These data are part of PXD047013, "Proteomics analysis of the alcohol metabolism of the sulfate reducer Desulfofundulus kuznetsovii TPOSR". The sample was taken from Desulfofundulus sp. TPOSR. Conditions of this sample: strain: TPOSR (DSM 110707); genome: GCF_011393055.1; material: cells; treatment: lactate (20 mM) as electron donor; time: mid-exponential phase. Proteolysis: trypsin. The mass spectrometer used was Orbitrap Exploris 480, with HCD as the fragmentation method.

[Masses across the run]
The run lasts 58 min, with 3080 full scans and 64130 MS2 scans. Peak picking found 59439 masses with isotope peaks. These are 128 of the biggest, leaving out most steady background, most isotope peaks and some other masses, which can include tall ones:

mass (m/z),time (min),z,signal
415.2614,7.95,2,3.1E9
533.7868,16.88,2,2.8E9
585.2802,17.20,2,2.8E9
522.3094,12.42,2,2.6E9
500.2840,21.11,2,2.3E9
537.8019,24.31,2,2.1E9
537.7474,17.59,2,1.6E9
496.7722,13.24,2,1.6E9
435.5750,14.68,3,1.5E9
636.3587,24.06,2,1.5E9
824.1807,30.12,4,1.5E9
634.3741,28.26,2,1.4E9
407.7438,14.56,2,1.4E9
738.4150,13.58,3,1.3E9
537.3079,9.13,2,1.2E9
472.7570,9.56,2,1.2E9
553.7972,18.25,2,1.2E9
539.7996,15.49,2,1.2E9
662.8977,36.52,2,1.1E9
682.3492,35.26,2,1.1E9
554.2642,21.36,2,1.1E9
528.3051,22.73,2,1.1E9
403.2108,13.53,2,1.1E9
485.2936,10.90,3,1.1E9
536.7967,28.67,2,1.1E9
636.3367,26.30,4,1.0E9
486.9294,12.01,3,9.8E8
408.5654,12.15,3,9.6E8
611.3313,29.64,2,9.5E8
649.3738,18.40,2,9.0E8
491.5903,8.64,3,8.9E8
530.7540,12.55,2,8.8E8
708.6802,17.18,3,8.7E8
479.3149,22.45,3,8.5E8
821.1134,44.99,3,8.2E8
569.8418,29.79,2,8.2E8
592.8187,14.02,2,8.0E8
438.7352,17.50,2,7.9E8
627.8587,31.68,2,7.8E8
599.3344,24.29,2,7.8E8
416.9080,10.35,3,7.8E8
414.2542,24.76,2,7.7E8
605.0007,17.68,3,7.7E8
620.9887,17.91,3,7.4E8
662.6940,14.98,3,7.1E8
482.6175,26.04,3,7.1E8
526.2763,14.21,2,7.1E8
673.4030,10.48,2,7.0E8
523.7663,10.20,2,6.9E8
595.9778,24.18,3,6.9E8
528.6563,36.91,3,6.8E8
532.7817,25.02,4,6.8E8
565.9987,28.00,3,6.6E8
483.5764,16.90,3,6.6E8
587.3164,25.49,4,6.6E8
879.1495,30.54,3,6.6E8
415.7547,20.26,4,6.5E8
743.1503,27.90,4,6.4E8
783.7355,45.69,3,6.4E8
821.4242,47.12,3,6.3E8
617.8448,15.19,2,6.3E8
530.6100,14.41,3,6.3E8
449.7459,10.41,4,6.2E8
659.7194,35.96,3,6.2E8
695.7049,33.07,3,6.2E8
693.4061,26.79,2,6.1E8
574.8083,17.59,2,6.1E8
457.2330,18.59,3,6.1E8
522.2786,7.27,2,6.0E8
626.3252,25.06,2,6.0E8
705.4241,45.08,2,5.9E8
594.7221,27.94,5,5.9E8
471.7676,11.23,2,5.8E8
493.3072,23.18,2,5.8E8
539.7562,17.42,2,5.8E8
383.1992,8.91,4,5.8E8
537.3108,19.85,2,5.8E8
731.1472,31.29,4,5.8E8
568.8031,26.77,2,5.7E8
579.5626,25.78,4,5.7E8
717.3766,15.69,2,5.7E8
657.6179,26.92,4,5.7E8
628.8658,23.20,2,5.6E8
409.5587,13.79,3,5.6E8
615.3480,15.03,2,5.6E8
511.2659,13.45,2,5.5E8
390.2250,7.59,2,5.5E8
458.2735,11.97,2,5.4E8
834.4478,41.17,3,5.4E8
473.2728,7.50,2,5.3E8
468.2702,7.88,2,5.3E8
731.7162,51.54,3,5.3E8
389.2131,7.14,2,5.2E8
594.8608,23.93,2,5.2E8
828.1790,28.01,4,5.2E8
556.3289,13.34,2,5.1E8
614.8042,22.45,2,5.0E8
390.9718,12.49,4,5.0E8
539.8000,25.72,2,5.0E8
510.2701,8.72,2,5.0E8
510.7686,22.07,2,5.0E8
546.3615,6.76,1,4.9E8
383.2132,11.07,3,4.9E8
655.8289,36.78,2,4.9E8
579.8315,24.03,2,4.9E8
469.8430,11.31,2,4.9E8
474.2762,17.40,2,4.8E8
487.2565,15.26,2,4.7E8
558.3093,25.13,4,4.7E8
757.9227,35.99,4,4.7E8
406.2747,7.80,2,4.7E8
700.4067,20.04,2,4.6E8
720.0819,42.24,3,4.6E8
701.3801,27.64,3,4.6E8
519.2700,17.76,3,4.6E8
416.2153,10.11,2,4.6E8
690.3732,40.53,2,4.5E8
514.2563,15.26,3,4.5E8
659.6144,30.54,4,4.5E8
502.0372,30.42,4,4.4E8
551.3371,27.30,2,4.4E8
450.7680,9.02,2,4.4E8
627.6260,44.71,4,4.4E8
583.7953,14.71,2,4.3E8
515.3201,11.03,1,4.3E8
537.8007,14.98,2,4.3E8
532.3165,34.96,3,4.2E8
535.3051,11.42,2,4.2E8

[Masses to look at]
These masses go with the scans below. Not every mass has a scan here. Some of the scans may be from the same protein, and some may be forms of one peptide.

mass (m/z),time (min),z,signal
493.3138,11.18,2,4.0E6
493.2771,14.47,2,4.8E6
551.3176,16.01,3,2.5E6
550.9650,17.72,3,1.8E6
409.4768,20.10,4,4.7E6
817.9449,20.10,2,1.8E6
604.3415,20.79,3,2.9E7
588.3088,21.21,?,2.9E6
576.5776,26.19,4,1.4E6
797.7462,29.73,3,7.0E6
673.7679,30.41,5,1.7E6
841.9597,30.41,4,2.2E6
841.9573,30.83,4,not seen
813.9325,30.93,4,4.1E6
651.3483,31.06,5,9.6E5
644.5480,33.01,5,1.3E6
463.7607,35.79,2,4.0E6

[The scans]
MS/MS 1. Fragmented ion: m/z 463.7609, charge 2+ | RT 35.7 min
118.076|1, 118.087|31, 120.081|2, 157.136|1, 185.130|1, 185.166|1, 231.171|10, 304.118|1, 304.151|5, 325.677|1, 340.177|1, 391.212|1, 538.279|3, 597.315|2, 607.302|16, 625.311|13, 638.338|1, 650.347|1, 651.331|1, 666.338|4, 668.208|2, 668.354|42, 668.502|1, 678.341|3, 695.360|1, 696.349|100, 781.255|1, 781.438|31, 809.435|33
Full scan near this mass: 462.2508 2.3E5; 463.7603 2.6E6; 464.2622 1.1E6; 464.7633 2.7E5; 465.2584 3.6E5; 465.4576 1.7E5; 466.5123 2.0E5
First choice: RFSFSALV [0.99]
Explained peaks: y1 at 118.087 | immonium F at 120.081 | int(AL-CO) at 157.136 | int(AL) at 185.130 | y2 at 231.171 | b5-H2O++ at 304.151 | b3 at 391.212 | b4 at 538.279 | a5 at 597.315 | b5-H2O at 607.302 | b5 at 625.311 | a6 at 668.354 | b6-H2O at 678.341 | b6 at 696.349 | a7 at 781.438 | b7 at 809.435

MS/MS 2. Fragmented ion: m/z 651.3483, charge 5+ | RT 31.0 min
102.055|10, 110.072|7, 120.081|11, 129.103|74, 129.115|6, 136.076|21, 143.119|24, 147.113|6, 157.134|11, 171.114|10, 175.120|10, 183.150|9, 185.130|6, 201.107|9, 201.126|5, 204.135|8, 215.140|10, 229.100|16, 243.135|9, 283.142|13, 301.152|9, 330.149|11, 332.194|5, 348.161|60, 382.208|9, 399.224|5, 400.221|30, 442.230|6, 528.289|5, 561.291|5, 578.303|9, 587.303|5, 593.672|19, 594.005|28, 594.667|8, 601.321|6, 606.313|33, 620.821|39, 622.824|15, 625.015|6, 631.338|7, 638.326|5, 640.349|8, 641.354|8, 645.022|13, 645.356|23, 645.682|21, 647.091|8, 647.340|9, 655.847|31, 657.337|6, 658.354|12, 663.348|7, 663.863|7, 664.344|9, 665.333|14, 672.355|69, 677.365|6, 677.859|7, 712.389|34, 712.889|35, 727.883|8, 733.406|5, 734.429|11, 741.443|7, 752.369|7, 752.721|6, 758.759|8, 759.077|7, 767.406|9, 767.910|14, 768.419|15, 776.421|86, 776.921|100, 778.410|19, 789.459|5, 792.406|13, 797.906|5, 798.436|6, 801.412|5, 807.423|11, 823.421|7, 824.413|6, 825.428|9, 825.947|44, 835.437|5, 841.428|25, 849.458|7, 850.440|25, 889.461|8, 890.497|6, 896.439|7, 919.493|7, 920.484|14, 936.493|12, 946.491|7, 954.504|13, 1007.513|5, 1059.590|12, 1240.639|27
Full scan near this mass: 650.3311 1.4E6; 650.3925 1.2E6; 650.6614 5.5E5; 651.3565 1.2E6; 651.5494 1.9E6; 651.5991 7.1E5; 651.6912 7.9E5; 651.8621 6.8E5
First choice: GIEDAKKNM(ox)IQVPLSGTTIPHEVIGEFGAGK [0.90]
Explained peaks: immonium E at 102.055 | immonium H at 110.072 | immonium F at 120.081 | y1-H2O at 129.103 | a2 at 143.119 | y1 at 147.113 | b2 at 171.114 | y2 at 204.135 | y4 at 332.194 | int(EVIG) at 399.224 | y12++ at 620.821 | b11++ at 622.824 | b12-H2O++ at 663.348 | y7 at 665.333 | b12++ at 672.355 | y13++ at 677.365 | y14++ at 727.883 | b14-H2O++ at 768.419 | y8 at 778.410 | y17-H2O++ at 841.428 | b16++ at 849.458 | y17++ at 850.440 | y12 at 1240.639

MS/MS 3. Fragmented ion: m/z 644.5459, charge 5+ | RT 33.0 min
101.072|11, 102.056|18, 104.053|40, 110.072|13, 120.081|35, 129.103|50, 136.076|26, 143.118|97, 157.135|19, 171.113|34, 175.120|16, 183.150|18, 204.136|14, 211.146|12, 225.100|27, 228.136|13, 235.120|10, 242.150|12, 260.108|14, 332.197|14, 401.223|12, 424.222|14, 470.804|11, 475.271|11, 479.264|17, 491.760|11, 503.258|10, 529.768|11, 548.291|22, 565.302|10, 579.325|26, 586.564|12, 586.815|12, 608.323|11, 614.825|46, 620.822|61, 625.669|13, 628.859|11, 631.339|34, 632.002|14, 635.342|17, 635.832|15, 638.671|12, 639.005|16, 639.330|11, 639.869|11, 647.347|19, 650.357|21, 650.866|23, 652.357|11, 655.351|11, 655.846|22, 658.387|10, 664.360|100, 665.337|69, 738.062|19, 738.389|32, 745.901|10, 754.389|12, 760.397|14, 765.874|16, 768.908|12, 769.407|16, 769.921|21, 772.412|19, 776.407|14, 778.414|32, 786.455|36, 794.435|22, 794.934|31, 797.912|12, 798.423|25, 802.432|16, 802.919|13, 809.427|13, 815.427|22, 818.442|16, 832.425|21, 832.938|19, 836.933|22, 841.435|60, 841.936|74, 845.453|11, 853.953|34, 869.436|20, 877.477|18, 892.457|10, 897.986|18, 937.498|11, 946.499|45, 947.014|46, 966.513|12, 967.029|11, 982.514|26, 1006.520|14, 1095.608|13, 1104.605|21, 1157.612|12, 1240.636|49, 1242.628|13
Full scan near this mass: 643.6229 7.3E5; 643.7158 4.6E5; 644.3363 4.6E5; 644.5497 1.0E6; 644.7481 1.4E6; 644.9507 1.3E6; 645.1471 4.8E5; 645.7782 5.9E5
First choice: GIEDAKKNMIQVPLSGT(-h2o)TIPHEVIGEFGAGK [0.20]; GIEDAKKNMIQVPLSGTT(-h2o)IPHEVIGEFGAGK [0.20]; none of these [0.60]
The peaks do not settle the modification site.
Explained peaks, taking the likeliest candidate: immonium Q at 101.072 | immonium E at 102.056 | immonium M at 104.053 | immonium H at 110.072 | immonium F at 120.081 | y1-H2O at 129.103 | a2 at 143.118 | b2 at 171.113 | int(PL-CO) at 183.150 | y2 at 204.136 | int(PL) at 211.146 | int(QV) at 228.136 | int(PH) at 235.120 | int(IQ) at 242.150 | y4 at 332.197 | y5 at 479.264 | b11++ at 614.825 | y12++ at 620.822 | y19+++ at 631.339 | b12-H2O++ at 655.351 | b12-NH3++ at 655.846 | b12++ at 664.360 | y7 at 665.337 | b21+++ at 738.389 | y8-H2O at 760.397 | y15++ at 769.407 | y8 at 778.414 | y16++ at 797.912 | y17-H2O++ at 832.425 | b16-NH3++ at 832.938 | y9 at 877.477 | y18++ at 897.986 | y19-H2O++ at 937.498 | y19++ at 946.499 | y10 at 1006.520 | y12 at 1240.636

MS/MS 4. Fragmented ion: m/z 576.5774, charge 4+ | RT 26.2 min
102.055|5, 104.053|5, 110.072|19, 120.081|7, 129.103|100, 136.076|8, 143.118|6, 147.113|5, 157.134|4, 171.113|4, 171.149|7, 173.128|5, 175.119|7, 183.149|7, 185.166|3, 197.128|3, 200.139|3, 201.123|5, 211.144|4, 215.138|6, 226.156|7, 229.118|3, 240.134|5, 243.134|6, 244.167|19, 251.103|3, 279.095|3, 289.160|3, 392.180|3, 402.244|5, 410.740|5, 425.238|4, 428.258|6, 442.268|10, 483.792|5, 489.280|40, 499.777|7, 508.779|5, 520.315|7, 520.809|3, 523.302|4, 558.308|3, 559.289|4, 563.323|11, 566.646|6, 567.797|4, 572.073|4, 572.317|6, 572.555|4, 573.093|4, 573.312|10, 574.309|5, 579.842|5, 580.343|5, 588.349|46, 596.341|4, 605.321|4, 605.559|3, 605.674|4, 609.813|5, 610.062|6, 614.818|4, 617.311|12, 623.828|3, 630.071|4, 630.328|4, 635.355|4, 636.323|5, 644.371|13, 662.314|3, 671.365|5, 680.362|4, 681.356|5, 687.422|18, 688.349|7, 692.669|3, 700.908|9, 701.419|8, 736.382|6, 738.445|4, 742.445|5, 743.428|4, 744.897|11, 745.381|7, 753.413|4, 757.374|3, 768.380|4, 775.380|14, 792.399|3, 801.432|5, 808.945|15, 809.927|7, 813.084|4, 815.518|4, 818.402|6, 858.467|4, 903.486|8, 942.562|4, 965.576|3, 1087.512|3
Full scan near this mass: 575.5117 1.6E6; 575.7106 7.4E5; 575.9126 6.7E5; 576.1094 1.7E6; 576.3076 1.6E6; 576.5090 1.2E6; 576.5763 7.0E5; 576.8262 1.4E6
First choice: MTRIDASKLELTEKVVSINR [0.99]
Explained peaks: immonium E at 102.055 | immonium M at 104.053 | y1 at 175.119 | b4-NH3++ at 243.134 | y2 at 289.160 | y3 at 402.244 | y4 at 489.280 | b9-H2O++ at 499.777 | b9++ at 508.779 | y9++ at 523.302 | parent-H2O++++ at 572.073 | parent-NH3++++ at 572.317 | b10++ at 573.312 | y10++ at 579.842 | y10++ M+1 at 580.343 | y5 at 588.349 | b16+++ at 605.674 | b5 at 617.311 | y11-H2O++ at 635.355 | y11++ at 644.371 | b12-H2O++ at 671.365 | b12++ at 680.362 | y6 at 687.422 | b6 at 688.349 | y12++ at 700.908 | b13-NH3++ at 736.382 | b13++ at 744.897 | b7-H2O at 757.374 | b7 at 775.380 | b14++ at 808.945 | y7 at 815.518 | b15++ at 858.467 | b8 at 903.486

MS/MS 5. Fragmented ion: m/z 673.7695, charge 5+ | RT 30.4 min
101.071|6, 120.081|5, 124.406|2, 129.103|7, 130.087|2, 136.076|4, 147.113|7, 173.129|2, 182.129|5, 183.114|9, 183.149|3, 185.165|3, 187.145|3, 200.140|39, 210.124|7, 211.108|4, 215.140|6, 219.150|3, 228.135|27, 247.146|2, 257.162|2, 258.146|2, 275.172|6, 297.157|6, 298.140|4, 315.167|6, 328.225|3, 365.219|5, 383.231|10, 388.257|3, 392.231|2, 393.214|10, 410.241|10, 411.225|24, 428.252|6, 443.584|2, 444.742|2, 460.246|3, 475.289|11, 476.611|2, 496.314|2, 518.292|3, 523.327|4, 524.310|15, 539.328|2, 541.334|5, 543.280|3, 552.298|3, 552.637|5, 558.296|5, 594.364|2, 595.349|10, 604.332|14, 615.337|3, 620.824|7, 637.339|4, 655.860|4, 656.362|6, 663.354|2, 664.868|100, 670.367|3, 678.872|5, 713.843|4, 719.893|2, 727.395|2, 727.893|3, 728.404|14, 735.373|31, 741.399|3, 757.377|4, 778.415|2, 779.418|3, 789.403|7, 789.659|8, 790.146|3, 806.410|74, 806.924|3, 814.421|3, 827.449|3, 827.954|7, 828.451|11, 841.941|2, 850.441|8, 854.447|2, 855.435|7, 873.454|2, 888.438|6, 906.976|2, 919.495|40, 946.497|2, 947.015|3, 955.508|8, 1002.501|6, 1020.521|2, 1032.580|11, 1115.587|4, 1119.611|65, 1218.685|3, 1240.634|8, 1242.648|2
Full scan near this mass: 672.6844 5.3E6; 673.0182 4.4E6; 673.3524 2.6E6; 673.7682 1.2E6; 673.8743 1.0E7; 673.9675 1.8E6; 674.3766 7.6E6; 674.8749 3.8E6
Against scan 2, the neutral mass is about 112.11 Da heavier. The peaks in common include that scan's y1, y8, y12, y12++, y14++ and y17++. Shifted by that mass, divided by the ion's charge: that scan's b11++ to 678.872 (b12++ here), b12++ to 728.404 (b13++ here).
First choice: KGIEDAKKNMIQVPLSGTTIPHEVIGEFGAGK [0.85]; none of these [0.15]
Explained peaks: immonium Q at 101.071 | immonium F at 120.081 | y1-H2O at 129.103 | y1-NH3 at 130.087 | y1 at 147.113 | y3-H2O at 257.162 | y3-NH3 at 258.146 | y3 at 275.172 | y4-NH3 at 315.167 | b4-H2O at 410.241 | b4-NH3 at 411.225 | b4 at 428.252 | b14+++ at 518.292 | b5 at 543.280 | b10++ at 558.296 | y12++ at 620.824 | y19+++ at 637.339 | y20+++ at 670.367 | b12++ at 678.872 | b13-NH3++ at 719.893 | y14++ at 727.893 | b13++ at 728.404 | y8 at 778.415 | y16++ at 806.924 | y17++ at 850.441 | y18++ at 906.976 | y19-H2O++ at 946.497 | b18-H2O++ at 947.015 | y19++ at 955.508 | b10 at 1115.587 | y12 at 1240.634

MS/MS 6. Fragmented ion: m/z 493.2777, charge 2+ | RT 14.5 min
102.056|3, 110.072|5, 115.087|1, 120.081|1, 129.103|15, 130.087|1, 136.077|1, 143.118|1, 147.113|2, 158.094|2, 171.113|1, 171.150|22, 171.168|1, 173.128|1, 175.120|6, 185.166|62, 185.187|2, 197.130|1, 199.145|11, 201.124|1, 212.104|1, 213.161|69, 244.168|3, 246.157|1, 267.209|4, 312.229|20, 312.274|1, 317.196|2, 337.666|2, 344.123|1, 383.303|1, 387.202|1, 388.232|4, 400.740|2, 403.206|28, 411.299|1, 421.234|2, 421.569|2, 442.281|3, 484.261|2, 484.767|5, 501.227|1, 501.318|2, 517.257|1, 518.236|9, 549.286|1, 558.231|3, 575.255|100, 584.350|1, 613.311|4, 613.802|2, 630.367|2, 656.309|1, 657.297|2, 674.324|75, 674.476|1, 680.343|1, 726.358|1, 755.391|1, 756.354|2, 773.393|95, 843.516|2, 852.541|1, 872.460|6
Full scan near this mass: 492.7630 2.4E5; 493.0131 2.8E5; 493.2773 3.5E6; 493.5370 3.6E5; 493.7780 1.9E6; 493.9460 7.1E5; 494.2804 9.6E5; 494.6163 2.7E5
First choice: LVVVGDGNGR [0.99]
Explained peaks: y1-NH3 at 158.094 | int(VV-CO) at 171.150 | y1 at 175.120 | a2 at 185.166 | int(VV) at 199.145 | b2 at 213.161 | b3 at 312.229 | y7++ at 337.666 | int(GDGN) at 344.123 | a4 at 383.303 | y8++ at 387.202 | y4 at 403.206 | b4 at 411.299 | parent-NH3++ at 484.767 | y5 at 518.236 | y6-NH3 at 558.231 | y6 at 575.255 | y7-H2O at 656.309 | y7-NH3 at 657.297 | y7 at 674.324 | y8 at 773.393 | y9 at 872.460

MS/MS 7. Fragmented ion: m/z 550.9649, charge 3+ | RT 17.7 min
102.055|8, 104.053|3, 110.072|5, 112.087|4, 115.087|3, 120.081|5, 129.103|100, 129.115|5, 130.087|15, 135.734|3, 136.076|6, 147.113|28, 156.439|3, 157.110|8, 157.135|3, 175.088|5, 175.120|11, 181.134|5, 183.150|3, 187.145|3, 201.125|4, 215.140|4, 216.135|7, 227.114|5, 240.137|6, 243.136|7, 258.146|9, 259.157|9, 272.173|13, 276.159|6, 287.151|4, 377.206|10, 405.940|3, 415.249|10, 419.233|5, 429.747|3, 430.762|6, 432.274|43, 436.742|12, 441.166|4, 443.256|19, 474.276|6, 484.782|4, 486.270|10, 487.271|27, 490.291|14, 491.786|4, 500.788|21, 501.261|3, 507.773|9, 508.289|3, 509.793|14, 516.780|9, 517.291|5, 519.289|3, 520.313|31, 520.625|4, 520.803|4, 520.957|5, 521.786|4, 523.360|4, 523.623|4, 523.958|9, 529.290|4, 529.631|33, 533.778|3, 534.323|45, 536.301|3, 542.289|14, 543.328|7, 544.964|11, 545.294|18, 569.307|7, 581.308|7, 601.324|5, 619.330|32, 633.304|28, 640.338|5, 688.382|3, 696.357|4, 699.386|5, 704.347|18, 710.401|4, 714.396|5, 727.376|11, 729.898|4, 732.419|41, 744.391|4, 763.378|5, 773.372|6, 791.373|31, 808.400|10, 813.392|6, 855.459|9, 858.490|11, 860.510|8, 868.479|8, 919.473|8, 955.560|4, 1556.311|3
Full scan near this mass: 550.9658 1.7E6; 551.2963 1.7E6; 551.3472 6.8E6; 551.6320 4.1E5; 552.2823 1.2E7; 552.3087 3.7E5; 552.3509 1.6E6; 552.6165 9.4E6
First choice: M(ox)TRIDASKLELTEK [0.99]
Explained peaks: immonium E at 102.055 | immonium M at 104.053 | immonium R-NH3 at 112.087 | y1-H2O at 129.103 | immonium R at 129.115 | y1-NH3 at 130.087 | y1 at 147.113 | y2-H2O at 258.146 | y2 at 276.159 | y3 at 377.206 | y7++ at 430.762 | y8++ at 474.276 | int(TRID) at 486.270 | y4 at 490.291 | y9-H2O++ at 500.788 | b4-NH3 at 501.261 | b9-H2O++ at 507.773 | y9++ at 509.793 | b9++ at 516.780 | parent-CH4SO+++ at 529.631 | parent-H2O+++ at 544.964 | parent-NH3+++ at 545.294 | b5-CH4SO at 569.307 | b10++ at 581.308 | y5-H2O at 601.324 | y5 at 619.330 | b5 at 633.304 | b12++ at 688.382 | b6 at 704.347 | y6-H2O at 714.396 | b7-CH4SO at 727.376 | y6 at 732.419 | b13-NH3++ at 744.391 | a7 at 763.378 | b7-H2O at 773.372 | b7 at 791.373 | y7 at 860.510 | b8 at 919.473

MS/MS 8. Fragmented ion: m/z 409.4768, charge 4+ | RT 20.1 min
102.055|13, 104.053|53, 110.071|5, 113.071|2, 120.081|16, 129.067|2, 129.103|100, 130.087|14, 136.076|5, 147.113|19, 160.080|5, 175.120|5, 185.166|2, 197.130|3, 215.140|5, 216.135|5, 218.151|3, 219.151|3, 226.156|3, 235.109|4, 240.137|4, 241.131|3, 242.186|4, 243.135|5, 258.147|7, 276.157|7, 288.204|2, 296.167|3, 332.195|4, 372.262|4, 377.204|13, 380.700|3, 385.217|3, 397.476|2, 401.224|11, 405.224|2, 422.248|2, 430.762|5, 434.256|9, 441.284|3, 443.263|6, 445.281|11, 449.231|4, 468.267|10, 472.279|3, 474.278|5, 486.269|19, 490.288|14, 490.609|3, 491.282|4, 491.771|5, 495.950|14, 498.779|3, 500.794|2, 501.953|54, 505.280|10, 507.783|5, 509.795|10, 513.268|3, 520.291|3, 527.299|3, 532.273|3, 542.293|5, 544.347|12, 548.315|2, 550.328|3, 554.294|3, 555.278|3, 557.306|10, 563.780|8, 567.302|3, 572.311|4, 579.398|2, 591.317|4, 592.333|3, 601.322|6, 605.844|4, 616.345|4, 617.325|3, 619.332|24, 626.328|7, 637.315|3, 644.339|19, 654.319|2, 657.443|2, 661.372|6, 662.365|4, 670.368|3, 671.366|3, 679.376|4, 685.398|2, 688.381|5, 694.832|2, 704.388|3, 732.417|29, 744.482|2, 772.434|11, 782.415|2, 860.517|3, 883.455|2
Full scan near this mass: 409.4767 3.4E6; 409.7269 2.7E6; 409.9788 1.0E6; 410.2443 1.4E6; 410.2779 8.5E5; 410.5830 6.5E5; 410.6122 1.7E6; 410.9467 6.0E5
Compared with scan 7, this peptide measures about 15.99 Da lighter. Shared peaks include scan 7's y3, y4, y5, y6, y7, y7++, y8++ and y9++.
First choice: MTRIDASKLELTEK [0.99]
Explained peaks: immonium E at 102.055 | immonium M at 104.053 | y1-H2O at 129.103 | y1-NH3 at 130.087 | y1 at 147.113 | y2-H2O at 258.147 | y2 at 276.157 | y3 at 377.204 | parent-NH3++++ at 405.224 | y7-NH3++ at 422.248 | y7++ at 430.762 | y12+++ at 468.267 | y4-H2O at 472.279 | y8++ at 474.278 | int(TRID) at 486.269 | y4 at 490.288 | y9-H2O++ at 500.794 | y13+++ at 501.953 | y9++ at 509.795 | y5-H2O at 601.322 | y5 at 619.332 | b12-H2O++ at 671.366 | y6 at 732.417 | y7 at 860.517
Likely interfering peptide: QKDLSIVLNAK (3+), giving y2 at 218.151 | y3 at 332.195 | y4 at 445.281 | y5 at 544.347 | b5 at 572.311

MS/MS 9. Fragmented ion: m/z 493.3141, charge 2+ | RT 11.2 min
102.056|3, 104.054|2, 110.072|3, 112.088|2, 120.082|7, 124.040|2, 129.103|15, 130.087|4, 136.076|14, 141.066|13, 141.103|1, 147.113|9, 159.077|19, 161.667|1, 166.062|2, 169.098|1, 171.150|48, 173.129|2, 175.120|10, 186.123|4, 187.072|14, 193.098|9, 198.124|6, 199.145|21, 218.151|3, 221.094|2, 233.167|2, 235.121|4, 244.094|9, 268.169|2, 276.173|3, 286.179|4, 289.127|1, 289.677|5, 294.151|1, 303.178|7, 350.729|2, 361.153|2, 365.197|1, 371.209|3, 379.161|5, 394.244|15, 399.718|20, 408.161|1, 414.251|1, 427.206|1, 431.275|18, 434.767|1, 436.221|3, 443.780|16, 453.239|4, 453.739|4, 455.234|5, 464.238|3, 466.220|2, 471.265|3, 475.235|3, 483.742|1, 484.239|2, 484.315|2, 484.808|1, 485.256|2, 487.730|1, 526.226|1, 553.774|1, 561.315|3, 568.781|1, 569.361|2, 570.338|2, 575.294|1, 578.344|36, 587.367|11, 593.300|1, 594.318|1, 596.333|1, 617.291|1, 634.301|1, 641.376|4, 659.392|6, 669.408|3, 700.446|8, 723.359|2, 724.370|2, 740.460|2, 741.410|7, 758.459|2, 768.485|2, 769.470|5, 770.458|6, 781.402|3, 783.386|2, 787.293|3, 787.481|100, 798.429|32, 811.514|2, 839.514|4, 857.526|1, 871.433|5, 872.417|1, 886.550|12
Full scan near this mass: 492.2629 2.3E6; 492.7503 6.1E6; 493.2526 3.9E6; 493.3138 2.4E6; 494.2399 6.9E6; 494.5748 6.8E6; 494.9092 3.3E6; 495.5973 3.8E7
First choice: VVSINRVAK [0.99]
Explained peaks: immonium R-NH3 at 112.088 | y1-H2O at 129.103 | y1-NH3 at 130.087 | y1 at 147.113 | a2 at 171.150 | b2 at 199.145 | y2 at 218.151 | b3-H2O at 268.169 | b3 at 286.179 | y6++ at 350.729 | y7++ at 394.244 | y8-H2O++ at 434.767 | y8++ at 443.780 | parent-H2O++ at 484.315 | parent-NH3++ at 484.808 | y5-NH3 at 570.338 | y5 at 587.367 | b6 at 669.408 | y6 at 700.446 | b7 at 768.485 | y7-H2O at 769.470 | y7-NH3 at 770.458 | y7 at 787.481 | a8 at 811.514 | b8 at 839.514 | y8 at 886.550

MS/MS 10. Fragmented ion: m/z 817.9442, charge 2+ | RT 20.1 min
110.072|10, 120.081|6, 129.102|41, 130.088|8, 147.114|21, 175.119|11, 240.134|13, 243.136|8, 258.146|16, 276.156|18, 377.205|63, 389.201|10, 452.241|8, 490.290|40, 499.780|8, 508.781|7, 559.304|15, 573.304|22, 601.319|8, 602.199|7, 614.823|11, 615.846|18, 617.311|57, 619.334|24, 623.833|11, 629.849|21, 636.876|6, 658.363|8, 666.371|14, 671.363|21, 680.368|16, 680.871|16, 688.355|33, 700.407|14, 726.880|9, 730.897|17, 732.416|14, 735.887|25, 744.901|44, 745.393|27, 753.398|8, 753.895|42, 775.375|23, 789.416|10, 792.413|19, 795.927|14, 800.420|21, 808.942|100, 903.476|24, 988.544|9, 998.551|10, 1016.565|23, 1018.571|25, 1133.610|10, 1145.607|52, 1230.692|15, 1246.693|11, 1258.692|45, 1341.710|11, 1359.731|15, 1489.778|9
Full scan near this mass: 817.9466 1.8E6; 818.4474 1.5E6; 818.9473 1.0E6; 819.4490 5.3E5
Same neutral mass as scan 8, in a different charge state and at about the same time. Shared peaks include that scan's y1, y2, y3, y4, y5 and y6.
First choice: MTRIDASKLELTEK [0.99]
Explained peaks: y1-H2O at 129.102 | y1-NH3 at 130.088 | y1 at 147.114 | int(LE) at 243.136 | y2-H2O at 258.146 | y2 at 276.156 | y3 at 377.205 | b3 at 389.201 | b8++ at 452.241 | y4 at 490.290 | b9-H2O++ at 499.780 | b9++ at 508.781 | b10++ at 573.304 | y5-H2O at 601.319 | b5 at 617.311 | y5 at 619.334 | b11++ at 629.849 | b12-H2O++ at 671.363 | b12++ at 680.368 | b12++ M+1 at 680.871 | b6 at 688.355 | y6 at 732.416 | b13-H2O++ at 735.887 | b13++ at 744.901 | b7 at 775.375 | parent-H2O++ at 808.942 | b8 at 903.476 | b9-H2O at 998.551 | b9 at 1016.565 | y9 at 1018.571 | y10 at 1133.610 | b10 at 1145.607 | a11 at 1230.692 | y11 at 1246.693 | b11 at 1258.692 | b12-H2O at 1341.710 | b12 at 1359.731

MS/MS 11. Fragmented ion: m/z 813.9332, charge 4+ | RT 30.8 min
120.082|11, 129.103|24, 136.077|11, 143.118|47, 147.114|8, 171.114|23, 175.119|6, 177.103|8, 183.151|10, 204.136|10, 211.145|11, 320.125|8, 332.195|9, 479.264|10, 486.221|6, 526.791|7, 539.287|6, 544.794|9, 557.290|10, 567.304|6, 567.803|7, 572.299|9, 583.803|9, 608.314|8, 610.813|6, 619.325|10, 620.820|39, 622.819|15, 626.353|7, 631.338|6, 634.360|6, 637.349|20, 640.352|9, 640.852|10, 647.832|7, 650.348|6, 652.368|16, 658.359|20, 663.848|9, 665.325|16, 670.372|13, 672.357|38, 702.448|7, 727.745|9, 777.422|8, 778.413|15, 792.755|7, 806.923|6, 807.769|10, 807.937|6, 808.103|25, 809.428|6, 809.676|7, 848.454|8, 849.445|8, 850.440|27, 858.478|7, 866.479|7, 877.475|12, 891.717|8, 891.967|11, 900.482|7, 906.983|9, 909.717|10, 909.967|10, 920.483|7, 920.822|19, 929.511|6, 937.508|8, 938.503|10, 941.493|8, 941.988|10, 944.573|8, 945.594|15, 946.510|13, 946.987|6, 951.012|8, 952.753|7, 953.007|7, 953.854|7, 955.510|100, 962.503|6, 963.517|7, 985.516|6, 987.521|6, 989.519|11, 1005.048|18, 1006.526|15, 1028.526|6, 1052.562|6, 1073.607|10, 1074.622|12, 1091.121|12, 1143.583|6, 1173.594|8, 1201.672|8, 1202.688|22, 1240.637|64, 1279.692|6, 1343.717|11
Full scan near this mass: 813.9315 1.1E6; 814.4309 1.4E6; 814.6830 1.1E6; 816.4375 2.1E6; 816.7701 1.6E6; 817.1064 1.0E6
The same neutral mass as scan 2, at another charge and at about the same time. Recurring here: that scan's y1, y2, y4, y7, y8, y12, y12++ and y17++.
First choice: GIEDAKKNM(ox)IQVPLSGTTIPHEVIGEFGAGK [0.99]
Explained peaks: immonium F at 120.082 | y1-H2O at 129.103 | a2 at 143.118 | y1 at 147.114 | b2 at 171.114 | int(PL-CO) at 183.151 | y2 at 204.136 | int(PL) at 211.145 | y4 at 332.195 | y5 at 479.264 | b5 at 486.221 | y17+++ at 567.304 | y11++ at 572.299 | y6 at 608.314 | y12++ at 620.820 | b11++ at 622.819 | y19+++ at 637.349 | b12-NH3++ at 663.848 | y7 at 665.325 | y20+++ at 670.372 | b12++ at 672.357 | b14++ at 777.422 | y8 at 778.413 | b22+++ at 792.755 | y16++ at 806.923 | parent-H2O++++ at 809.428 | parent-NH3++++ at 809.676 | b16++ at 849.445 | y17++ at 850.440 | y9 at 877.475 | y18++ at 906.983 | b18-H2O++ at 941.493 | b18-NH3++ at 941.988 | y19-H2O++ at 946.510 | y19-NH3++ at 946.987 | y19++ at 955.510 | y10-NH3 at 989.519 | y20++ at 1005.048 | y10 at 1006.526 | y11 at 1143.583 | y12 at 1240.637 | b12 at 1343.717

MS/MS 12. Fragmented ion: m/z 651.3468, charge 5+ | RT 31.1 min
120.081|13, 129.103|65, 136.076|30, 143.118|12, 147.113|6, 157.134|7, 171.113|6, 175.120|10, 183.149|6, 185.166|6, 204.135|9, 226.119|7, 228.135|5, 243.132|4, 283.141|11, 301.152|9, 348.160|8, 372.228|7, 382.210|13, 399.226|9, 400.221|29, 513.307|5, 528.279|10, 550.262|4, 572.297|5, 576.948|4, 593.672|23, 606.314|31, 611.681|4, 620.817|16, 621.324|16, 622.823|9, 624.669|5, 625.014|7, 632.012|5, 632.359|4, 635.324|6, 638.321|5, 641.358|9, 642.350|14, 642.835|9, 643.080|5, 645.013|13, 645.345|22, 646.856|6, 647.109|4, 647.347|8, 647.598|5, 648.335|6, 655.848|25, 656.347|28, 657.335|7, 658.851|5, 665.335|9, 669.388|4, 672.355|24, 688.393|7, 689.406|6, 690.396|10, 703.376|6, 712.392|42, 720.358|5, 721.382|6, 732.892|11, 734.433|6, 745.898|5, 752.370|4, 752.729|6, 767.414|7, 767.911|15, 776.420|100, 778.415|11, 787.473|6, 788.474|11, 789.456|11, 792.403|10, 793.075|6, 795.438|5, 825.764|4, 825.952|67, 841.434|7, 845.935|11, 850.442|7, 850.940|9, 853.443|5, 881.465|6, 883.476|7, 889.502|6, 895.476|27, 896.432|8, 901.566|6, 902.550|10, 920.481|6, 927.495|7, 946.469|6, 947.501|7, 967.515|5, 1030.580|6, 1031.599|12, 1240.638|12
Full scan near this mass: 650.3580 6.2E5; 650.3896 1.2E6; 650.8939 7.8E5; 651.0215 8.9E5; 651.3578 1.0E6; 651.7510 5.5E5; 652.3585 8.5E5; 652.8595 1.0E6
Same neutral mass as scan 11, in a different charge state and at about the same time. Recurring here: scan 11's y1, y2, y7, y8, y11++, y12, y12++ and y17++.
First choice: GIEDAKKNM(ox)IQVPLSGTTIPHEVIGEFGAGK [0.90]
Explained peaks: immonium F at 120.081 | y1-H2O at 129.103 | a2 at 143.118 | y1 at 147.113 | b2 at 171.113 | y2 at 204.135 | y11++ at 572.297 | y12++ at 620.817 | b11++ at 622.823 | y7 at 665.335 | b12++ at 672.355 | y8 at 778.415 | b23+++ at 825.764 | y17-H2O++ at 841.434 | y17++ at 850.442 | y17++ M+1 at 850.940 | y12 at 1240.638

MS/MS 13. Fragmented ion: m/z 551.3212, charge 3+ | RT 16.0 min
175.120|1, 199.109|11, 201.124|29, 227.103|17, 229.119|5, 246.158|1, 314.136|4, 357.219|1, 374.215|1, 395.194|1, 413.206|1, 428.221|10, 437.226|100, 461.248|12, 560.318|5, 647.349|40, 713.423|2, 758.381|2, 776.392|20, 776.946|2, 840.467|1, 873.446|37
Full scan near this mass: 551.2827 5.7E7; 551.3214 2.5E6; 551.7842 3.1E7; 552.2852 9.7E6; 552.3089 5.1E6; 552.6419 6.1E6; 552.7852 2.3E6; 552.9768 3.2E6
First choice: VGAGLGKAGEVPEAIRK [0.60]; none of these [0.40]
Explained peaks: y6++ at 357.219 | y6 at 713.423 | y16++ at 776.946 | b10 at 840.467
Likely interfering peptide: DIPESVSQAR (2+), giving y1 at 175.120 | b2 at 229.119 | y2 at 246.158 | y3 at 374.215 | y4 at 461.248 | y5 at 560.318 | y6 at 647.349 | y7 at 776.392 | y8 at 873.446

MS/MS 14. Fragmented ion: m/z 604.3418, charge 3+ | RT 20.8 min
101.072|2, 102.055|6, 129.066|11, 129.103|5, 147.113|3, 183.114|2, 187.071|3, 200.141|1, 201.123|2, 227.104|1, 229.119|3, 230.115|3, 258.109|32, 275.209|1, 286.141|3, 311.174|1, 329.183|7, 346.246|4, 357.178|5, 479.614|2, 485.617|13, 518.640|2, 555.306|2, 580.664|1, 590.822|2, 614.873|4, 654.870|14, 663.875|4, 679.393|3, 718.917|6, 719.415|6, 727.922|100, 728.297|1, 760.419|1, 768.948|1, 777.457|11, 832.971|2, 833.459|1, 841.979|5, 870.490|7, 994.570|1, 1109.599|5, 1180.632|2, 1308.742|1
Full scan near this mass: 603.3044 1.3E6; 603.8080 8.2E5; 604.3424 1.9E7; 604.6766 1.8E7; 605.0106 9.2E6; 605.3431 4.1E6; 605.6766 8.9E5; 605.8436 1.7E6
First choice: AGEVPEAIRKGIEDAKK [0.99]
Explained peaks: a2 at 101.072 | immonium E at 102.055 | b2 at 129.066 | y1-H2O at 129.103 | y1 at 147.113 | int(GE) at 187.071 | int(AK) at 200.141 | int(EV-CO) at 201.123 | int(PE) at 227.104 | int(EV) at 229.119 | a3 at 230.115 | b3 at 258.109 | y2 at 275.209 | int(GEV) at 286.141 | a4 at 329.183 | y3 at 346.246 | b4 at 357.178 | y14+++ at 518.640 | y16+++ at 580.664 | y11++ at 614.873 | y12++ at 679.393 | y13-H2O++ at 718.917 | y13-NH3++ at 719.415 | y13++ at 727.922 | y7 at 760.419 | y14-NH3++ at 768.948 | y14++ at 777.457 | y15-H2O++ at 832.971 | y15-NH3++ at 833.459 | y15++ at 841.979 | y16++ at 870.490

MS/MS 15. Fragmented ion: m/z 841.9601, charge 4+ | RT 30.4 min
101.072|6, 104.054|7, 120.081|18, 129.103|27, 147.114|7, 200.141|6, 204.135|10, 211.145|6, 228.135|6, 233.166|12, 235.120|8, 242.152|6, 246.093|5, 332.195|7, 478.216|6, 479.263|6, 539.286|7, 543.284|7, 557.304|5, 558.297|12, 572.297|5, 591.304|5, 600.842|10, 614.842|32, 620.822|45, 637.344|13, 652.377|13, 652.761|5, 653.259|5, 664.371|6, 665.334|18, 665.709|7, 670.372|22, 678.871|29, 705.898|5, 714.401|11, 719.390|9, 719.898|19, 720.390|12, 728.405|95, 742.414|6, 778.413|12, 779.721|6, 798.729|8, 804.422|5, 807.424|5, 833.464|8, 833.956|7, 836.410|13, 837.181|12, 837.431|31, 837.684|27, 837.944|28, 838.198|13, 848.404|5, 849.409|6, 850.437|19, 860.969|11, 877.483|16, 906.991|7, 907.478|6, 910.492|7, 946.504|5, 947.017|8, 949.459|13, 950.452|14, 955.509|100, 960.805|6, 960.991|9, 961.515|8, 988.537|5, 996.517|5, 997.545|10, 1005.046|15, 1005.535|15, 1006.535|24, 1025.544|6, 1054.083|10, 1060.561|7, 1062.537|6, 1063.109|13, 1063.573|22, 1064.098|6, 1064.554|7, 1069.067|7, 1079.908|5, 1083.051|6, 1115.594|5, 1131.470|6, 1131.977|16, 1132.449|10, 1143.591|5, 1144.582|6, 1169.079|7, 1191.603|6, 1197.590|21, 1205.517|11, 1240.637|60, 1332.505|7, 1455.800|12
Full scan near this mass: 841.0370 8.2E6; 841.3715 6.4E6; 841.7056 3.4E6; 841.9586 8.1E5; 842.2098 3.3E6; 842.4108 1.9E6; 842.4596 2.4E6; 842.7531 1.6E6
Same neutral mass as scan 5, at another charge and at about the same time. Shared peaks include scan 5's y8, y12, y12++, y17++, y18++, y19++, y19+++ and y20+++.
First choice: KGIEDAKKNMIQVPLSGTTIPHEVIGEFGAGK [0.99]
Explained peaks: immonium Q at 101.072 | immonium M at 104.054 | immonium F at 120.081 | y1-H2O at 129.103 | y1 at 147.114 | int(AK) at 200.141 | y2 at 204.135 | int(PL) at 211.145 | int(QV) at 228.135 | int(PH) at 235.120 | int(IQ) at 242.152 | int(NM) at 246.093 | y4 at 332.195 | y5 at 479.263 | b5 at 543.284 | b10++ at 558.297 | y11++ at 572.297 | b11++ at 614.842 | y12++ at 620.822 | y19+++ at 637.344 | y7 at 665.334 | y20+++ at 670.372 | b12++ at 678.871 | b13-H2O++ at 719.390 | b13-NH3++ at 719.898 | b13++ at 728.405 | b7 at 742.414 | y8 at 778.413 | b15++ at 833.464 | y17++ at 850.437 | y9 at 877.483 | y18++ at 906.991 | y19-H2O++ at 946.504 | b18-H2O++ at 947.017 | y19++ at 955.509 | y20-NH3++ at 996.517 | b19-H2O++ at 997.545 | y20++ at 1005.046 | y10 at 1006.535 | b20-H2O++ at 1054.083 | y30+++ at 1060.561 | y21++ at 1069.067 | b10 at 1115.594 | y11 at 1143.591 | y12 at 1240.637 | b13 at 1455.800

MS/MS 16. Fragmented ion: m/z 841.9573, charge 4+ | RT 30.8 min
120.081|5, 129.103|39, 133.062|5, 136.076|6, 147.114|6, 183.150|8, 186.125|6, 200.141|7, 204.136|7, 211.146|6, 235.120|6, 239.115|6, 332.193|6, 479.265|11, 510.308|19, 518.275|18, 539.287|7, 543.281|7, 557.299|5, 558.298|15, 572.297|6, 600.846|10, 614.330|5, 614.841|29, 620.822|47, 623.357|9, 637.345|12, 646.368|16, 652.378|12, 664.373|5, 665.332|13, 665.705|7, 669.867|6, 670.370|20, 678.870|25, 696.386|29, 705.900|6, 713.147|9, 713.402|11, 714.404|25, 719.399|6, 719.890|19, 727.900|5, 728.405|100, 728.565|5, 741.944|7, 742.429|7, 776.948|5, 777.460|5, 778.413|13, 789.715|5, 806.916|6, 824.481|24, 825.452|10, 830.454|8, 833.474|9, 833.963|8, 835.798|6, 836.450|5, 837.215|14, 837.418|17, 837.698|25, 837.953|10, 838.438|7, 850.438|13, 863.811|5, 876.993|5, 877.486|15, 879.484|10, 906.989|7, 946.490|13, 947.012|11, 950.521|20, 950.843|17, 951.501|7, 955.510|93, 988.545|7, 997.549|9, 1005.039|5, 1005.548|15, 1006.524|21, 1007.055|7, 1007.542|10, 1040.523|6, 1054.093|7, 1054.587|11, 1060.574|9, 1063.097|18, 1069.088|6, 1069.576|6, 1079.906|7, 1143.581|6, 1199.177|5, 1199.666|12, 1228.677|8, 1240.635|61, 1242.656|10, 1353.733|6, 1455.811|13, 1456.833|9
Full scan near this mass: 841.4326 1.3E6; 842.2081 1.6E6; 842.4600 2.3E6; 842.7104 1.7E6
The same neutral mass as scan 5, in a different charge state and at about the same time. Shared peaks include scan 5's y12++, y14++, y16++, y17++, y18++, y19++, y19+++ and y20+++.
First choice: KGIEDAKKNMIQVPLSGTTIPHEVIGEFGAGK [0.99]
Explained peaks: immonium F at 120.081 | y1-H2O at 129.103 | y1 at 147.114 | int(PL-CO) at 183.150 | b2 at 186.125 | int(AK) at 200.141 | y2 at 204.136 | int(PL) at 211.146 | int(PH) at 235.120 | y4 at 332.193 | y5 at 479.265 | b5 at 543.281 | int(PLSGTT) at 557.299 | b10++ at 558.298 | y11++ at 572.297 | b6 at 614.330 | b11++ at 614.841 | y12++ at 620.822 | y19+++ at 637.345 | y7 at 665.332 | b12-H2O++ at 669.867 | y20+++ at 670.370 | b12++ at 678.870 | b13-H2O++ at 719.399 | b13-NH3++ at 719.890 | y14++ at 727.900 | b13++ at 728.405 | b14++ at 776.948 | y8 at 778.413 | y16++ at 806.916 | b15-H2O++ at 824.481 | b15++ at 833.474 | parent-NH3++++ at 837.698 | parent-NH3++++ M+1 at 837.953 | y17++ at 850.438 | b16++ at 876.993 | y9 at 877.486 | y18++ at 906.989 | y19-H2O++ at 946.490 | b18-H2O++ at 947.012 | y19++ at 955.510 | b19-H2O++ at 997.549 | y20++ at 1005.039 | y10 at 1006.524 | b20-H2O++ at 1054.093 | b20-NH3++ at 1054.587 | y30+++ at 1060.574 | b20++ at 1063.097 | y21++ at 1069.088 | y11 at 1143.581 | b11 at 1228.677 | y12 at 1240.635 | y13 at 1353.733 | b13 at 1455.811

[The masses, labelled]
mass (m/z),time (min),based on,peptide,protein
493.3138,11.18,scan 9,VVSINRVAK,rpsE
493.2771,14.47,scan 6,LVVVGDGNGR,rpsE
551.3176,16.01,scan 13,VGAGLGKAGEVPEAIRK (uncertain),"rpsE, if the peptide is right"
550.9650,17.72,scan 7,M(ox)TRIDASKLELTEK,rpsE
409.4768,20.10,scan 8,MTRIDASKLELTEK,rpsE
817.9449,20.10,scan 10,MTRIDASKLELTEK,rpsE
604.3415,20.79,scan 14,AGEVPEAIRKGIEDAKK,rpsE
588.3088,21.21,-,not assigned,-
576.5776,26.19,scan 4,MTRIDASKLELTEKVVSINR,rpsE
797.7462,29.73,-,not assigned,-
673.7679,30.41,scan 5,KGIEDAKKNMIQVPLSGTTIPHEVIGEFGAGK,rpsE
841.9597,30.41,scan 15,KGIEDAKKNMIQVPLSGTTIPHEVIGEFGAGK,rpsE
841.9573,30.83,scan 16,KGIEDAKKNMIQVPLSGTTIPHEVIGEFGAGK,rpsE
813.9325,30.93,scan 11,GIEDAKKNM(ox)IQVPLSGTTIPHEVIGEFGAGK,rpsE
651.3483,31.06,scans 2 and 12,GIEDAKKNM(ox)IQVPLSGTTIPHEVIGEFGAGK,rpsE
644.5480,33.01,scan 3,GIEDAKKNMIQVPLSGT(-h2o)TIPHEVIGEFGAGK (only a guess),"rpsE, if the peptide is right"
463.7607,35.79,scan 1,RFSFSALV,rpsE

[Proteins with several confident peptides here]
- Scans 1, 2, 4, 5, 6, 7, 8, 9, 10, 11, 12, 14, 15 and 16: 8 peptides of Small ribosomal subunit protein uS5 (rpsE, A0A1M6G9G6, Desulfofundulus thermosubterraneus). These scans cover residues 1-23, 30-45 and 53-93 of its 166 residues. Scans 3 and 13 may belong here too.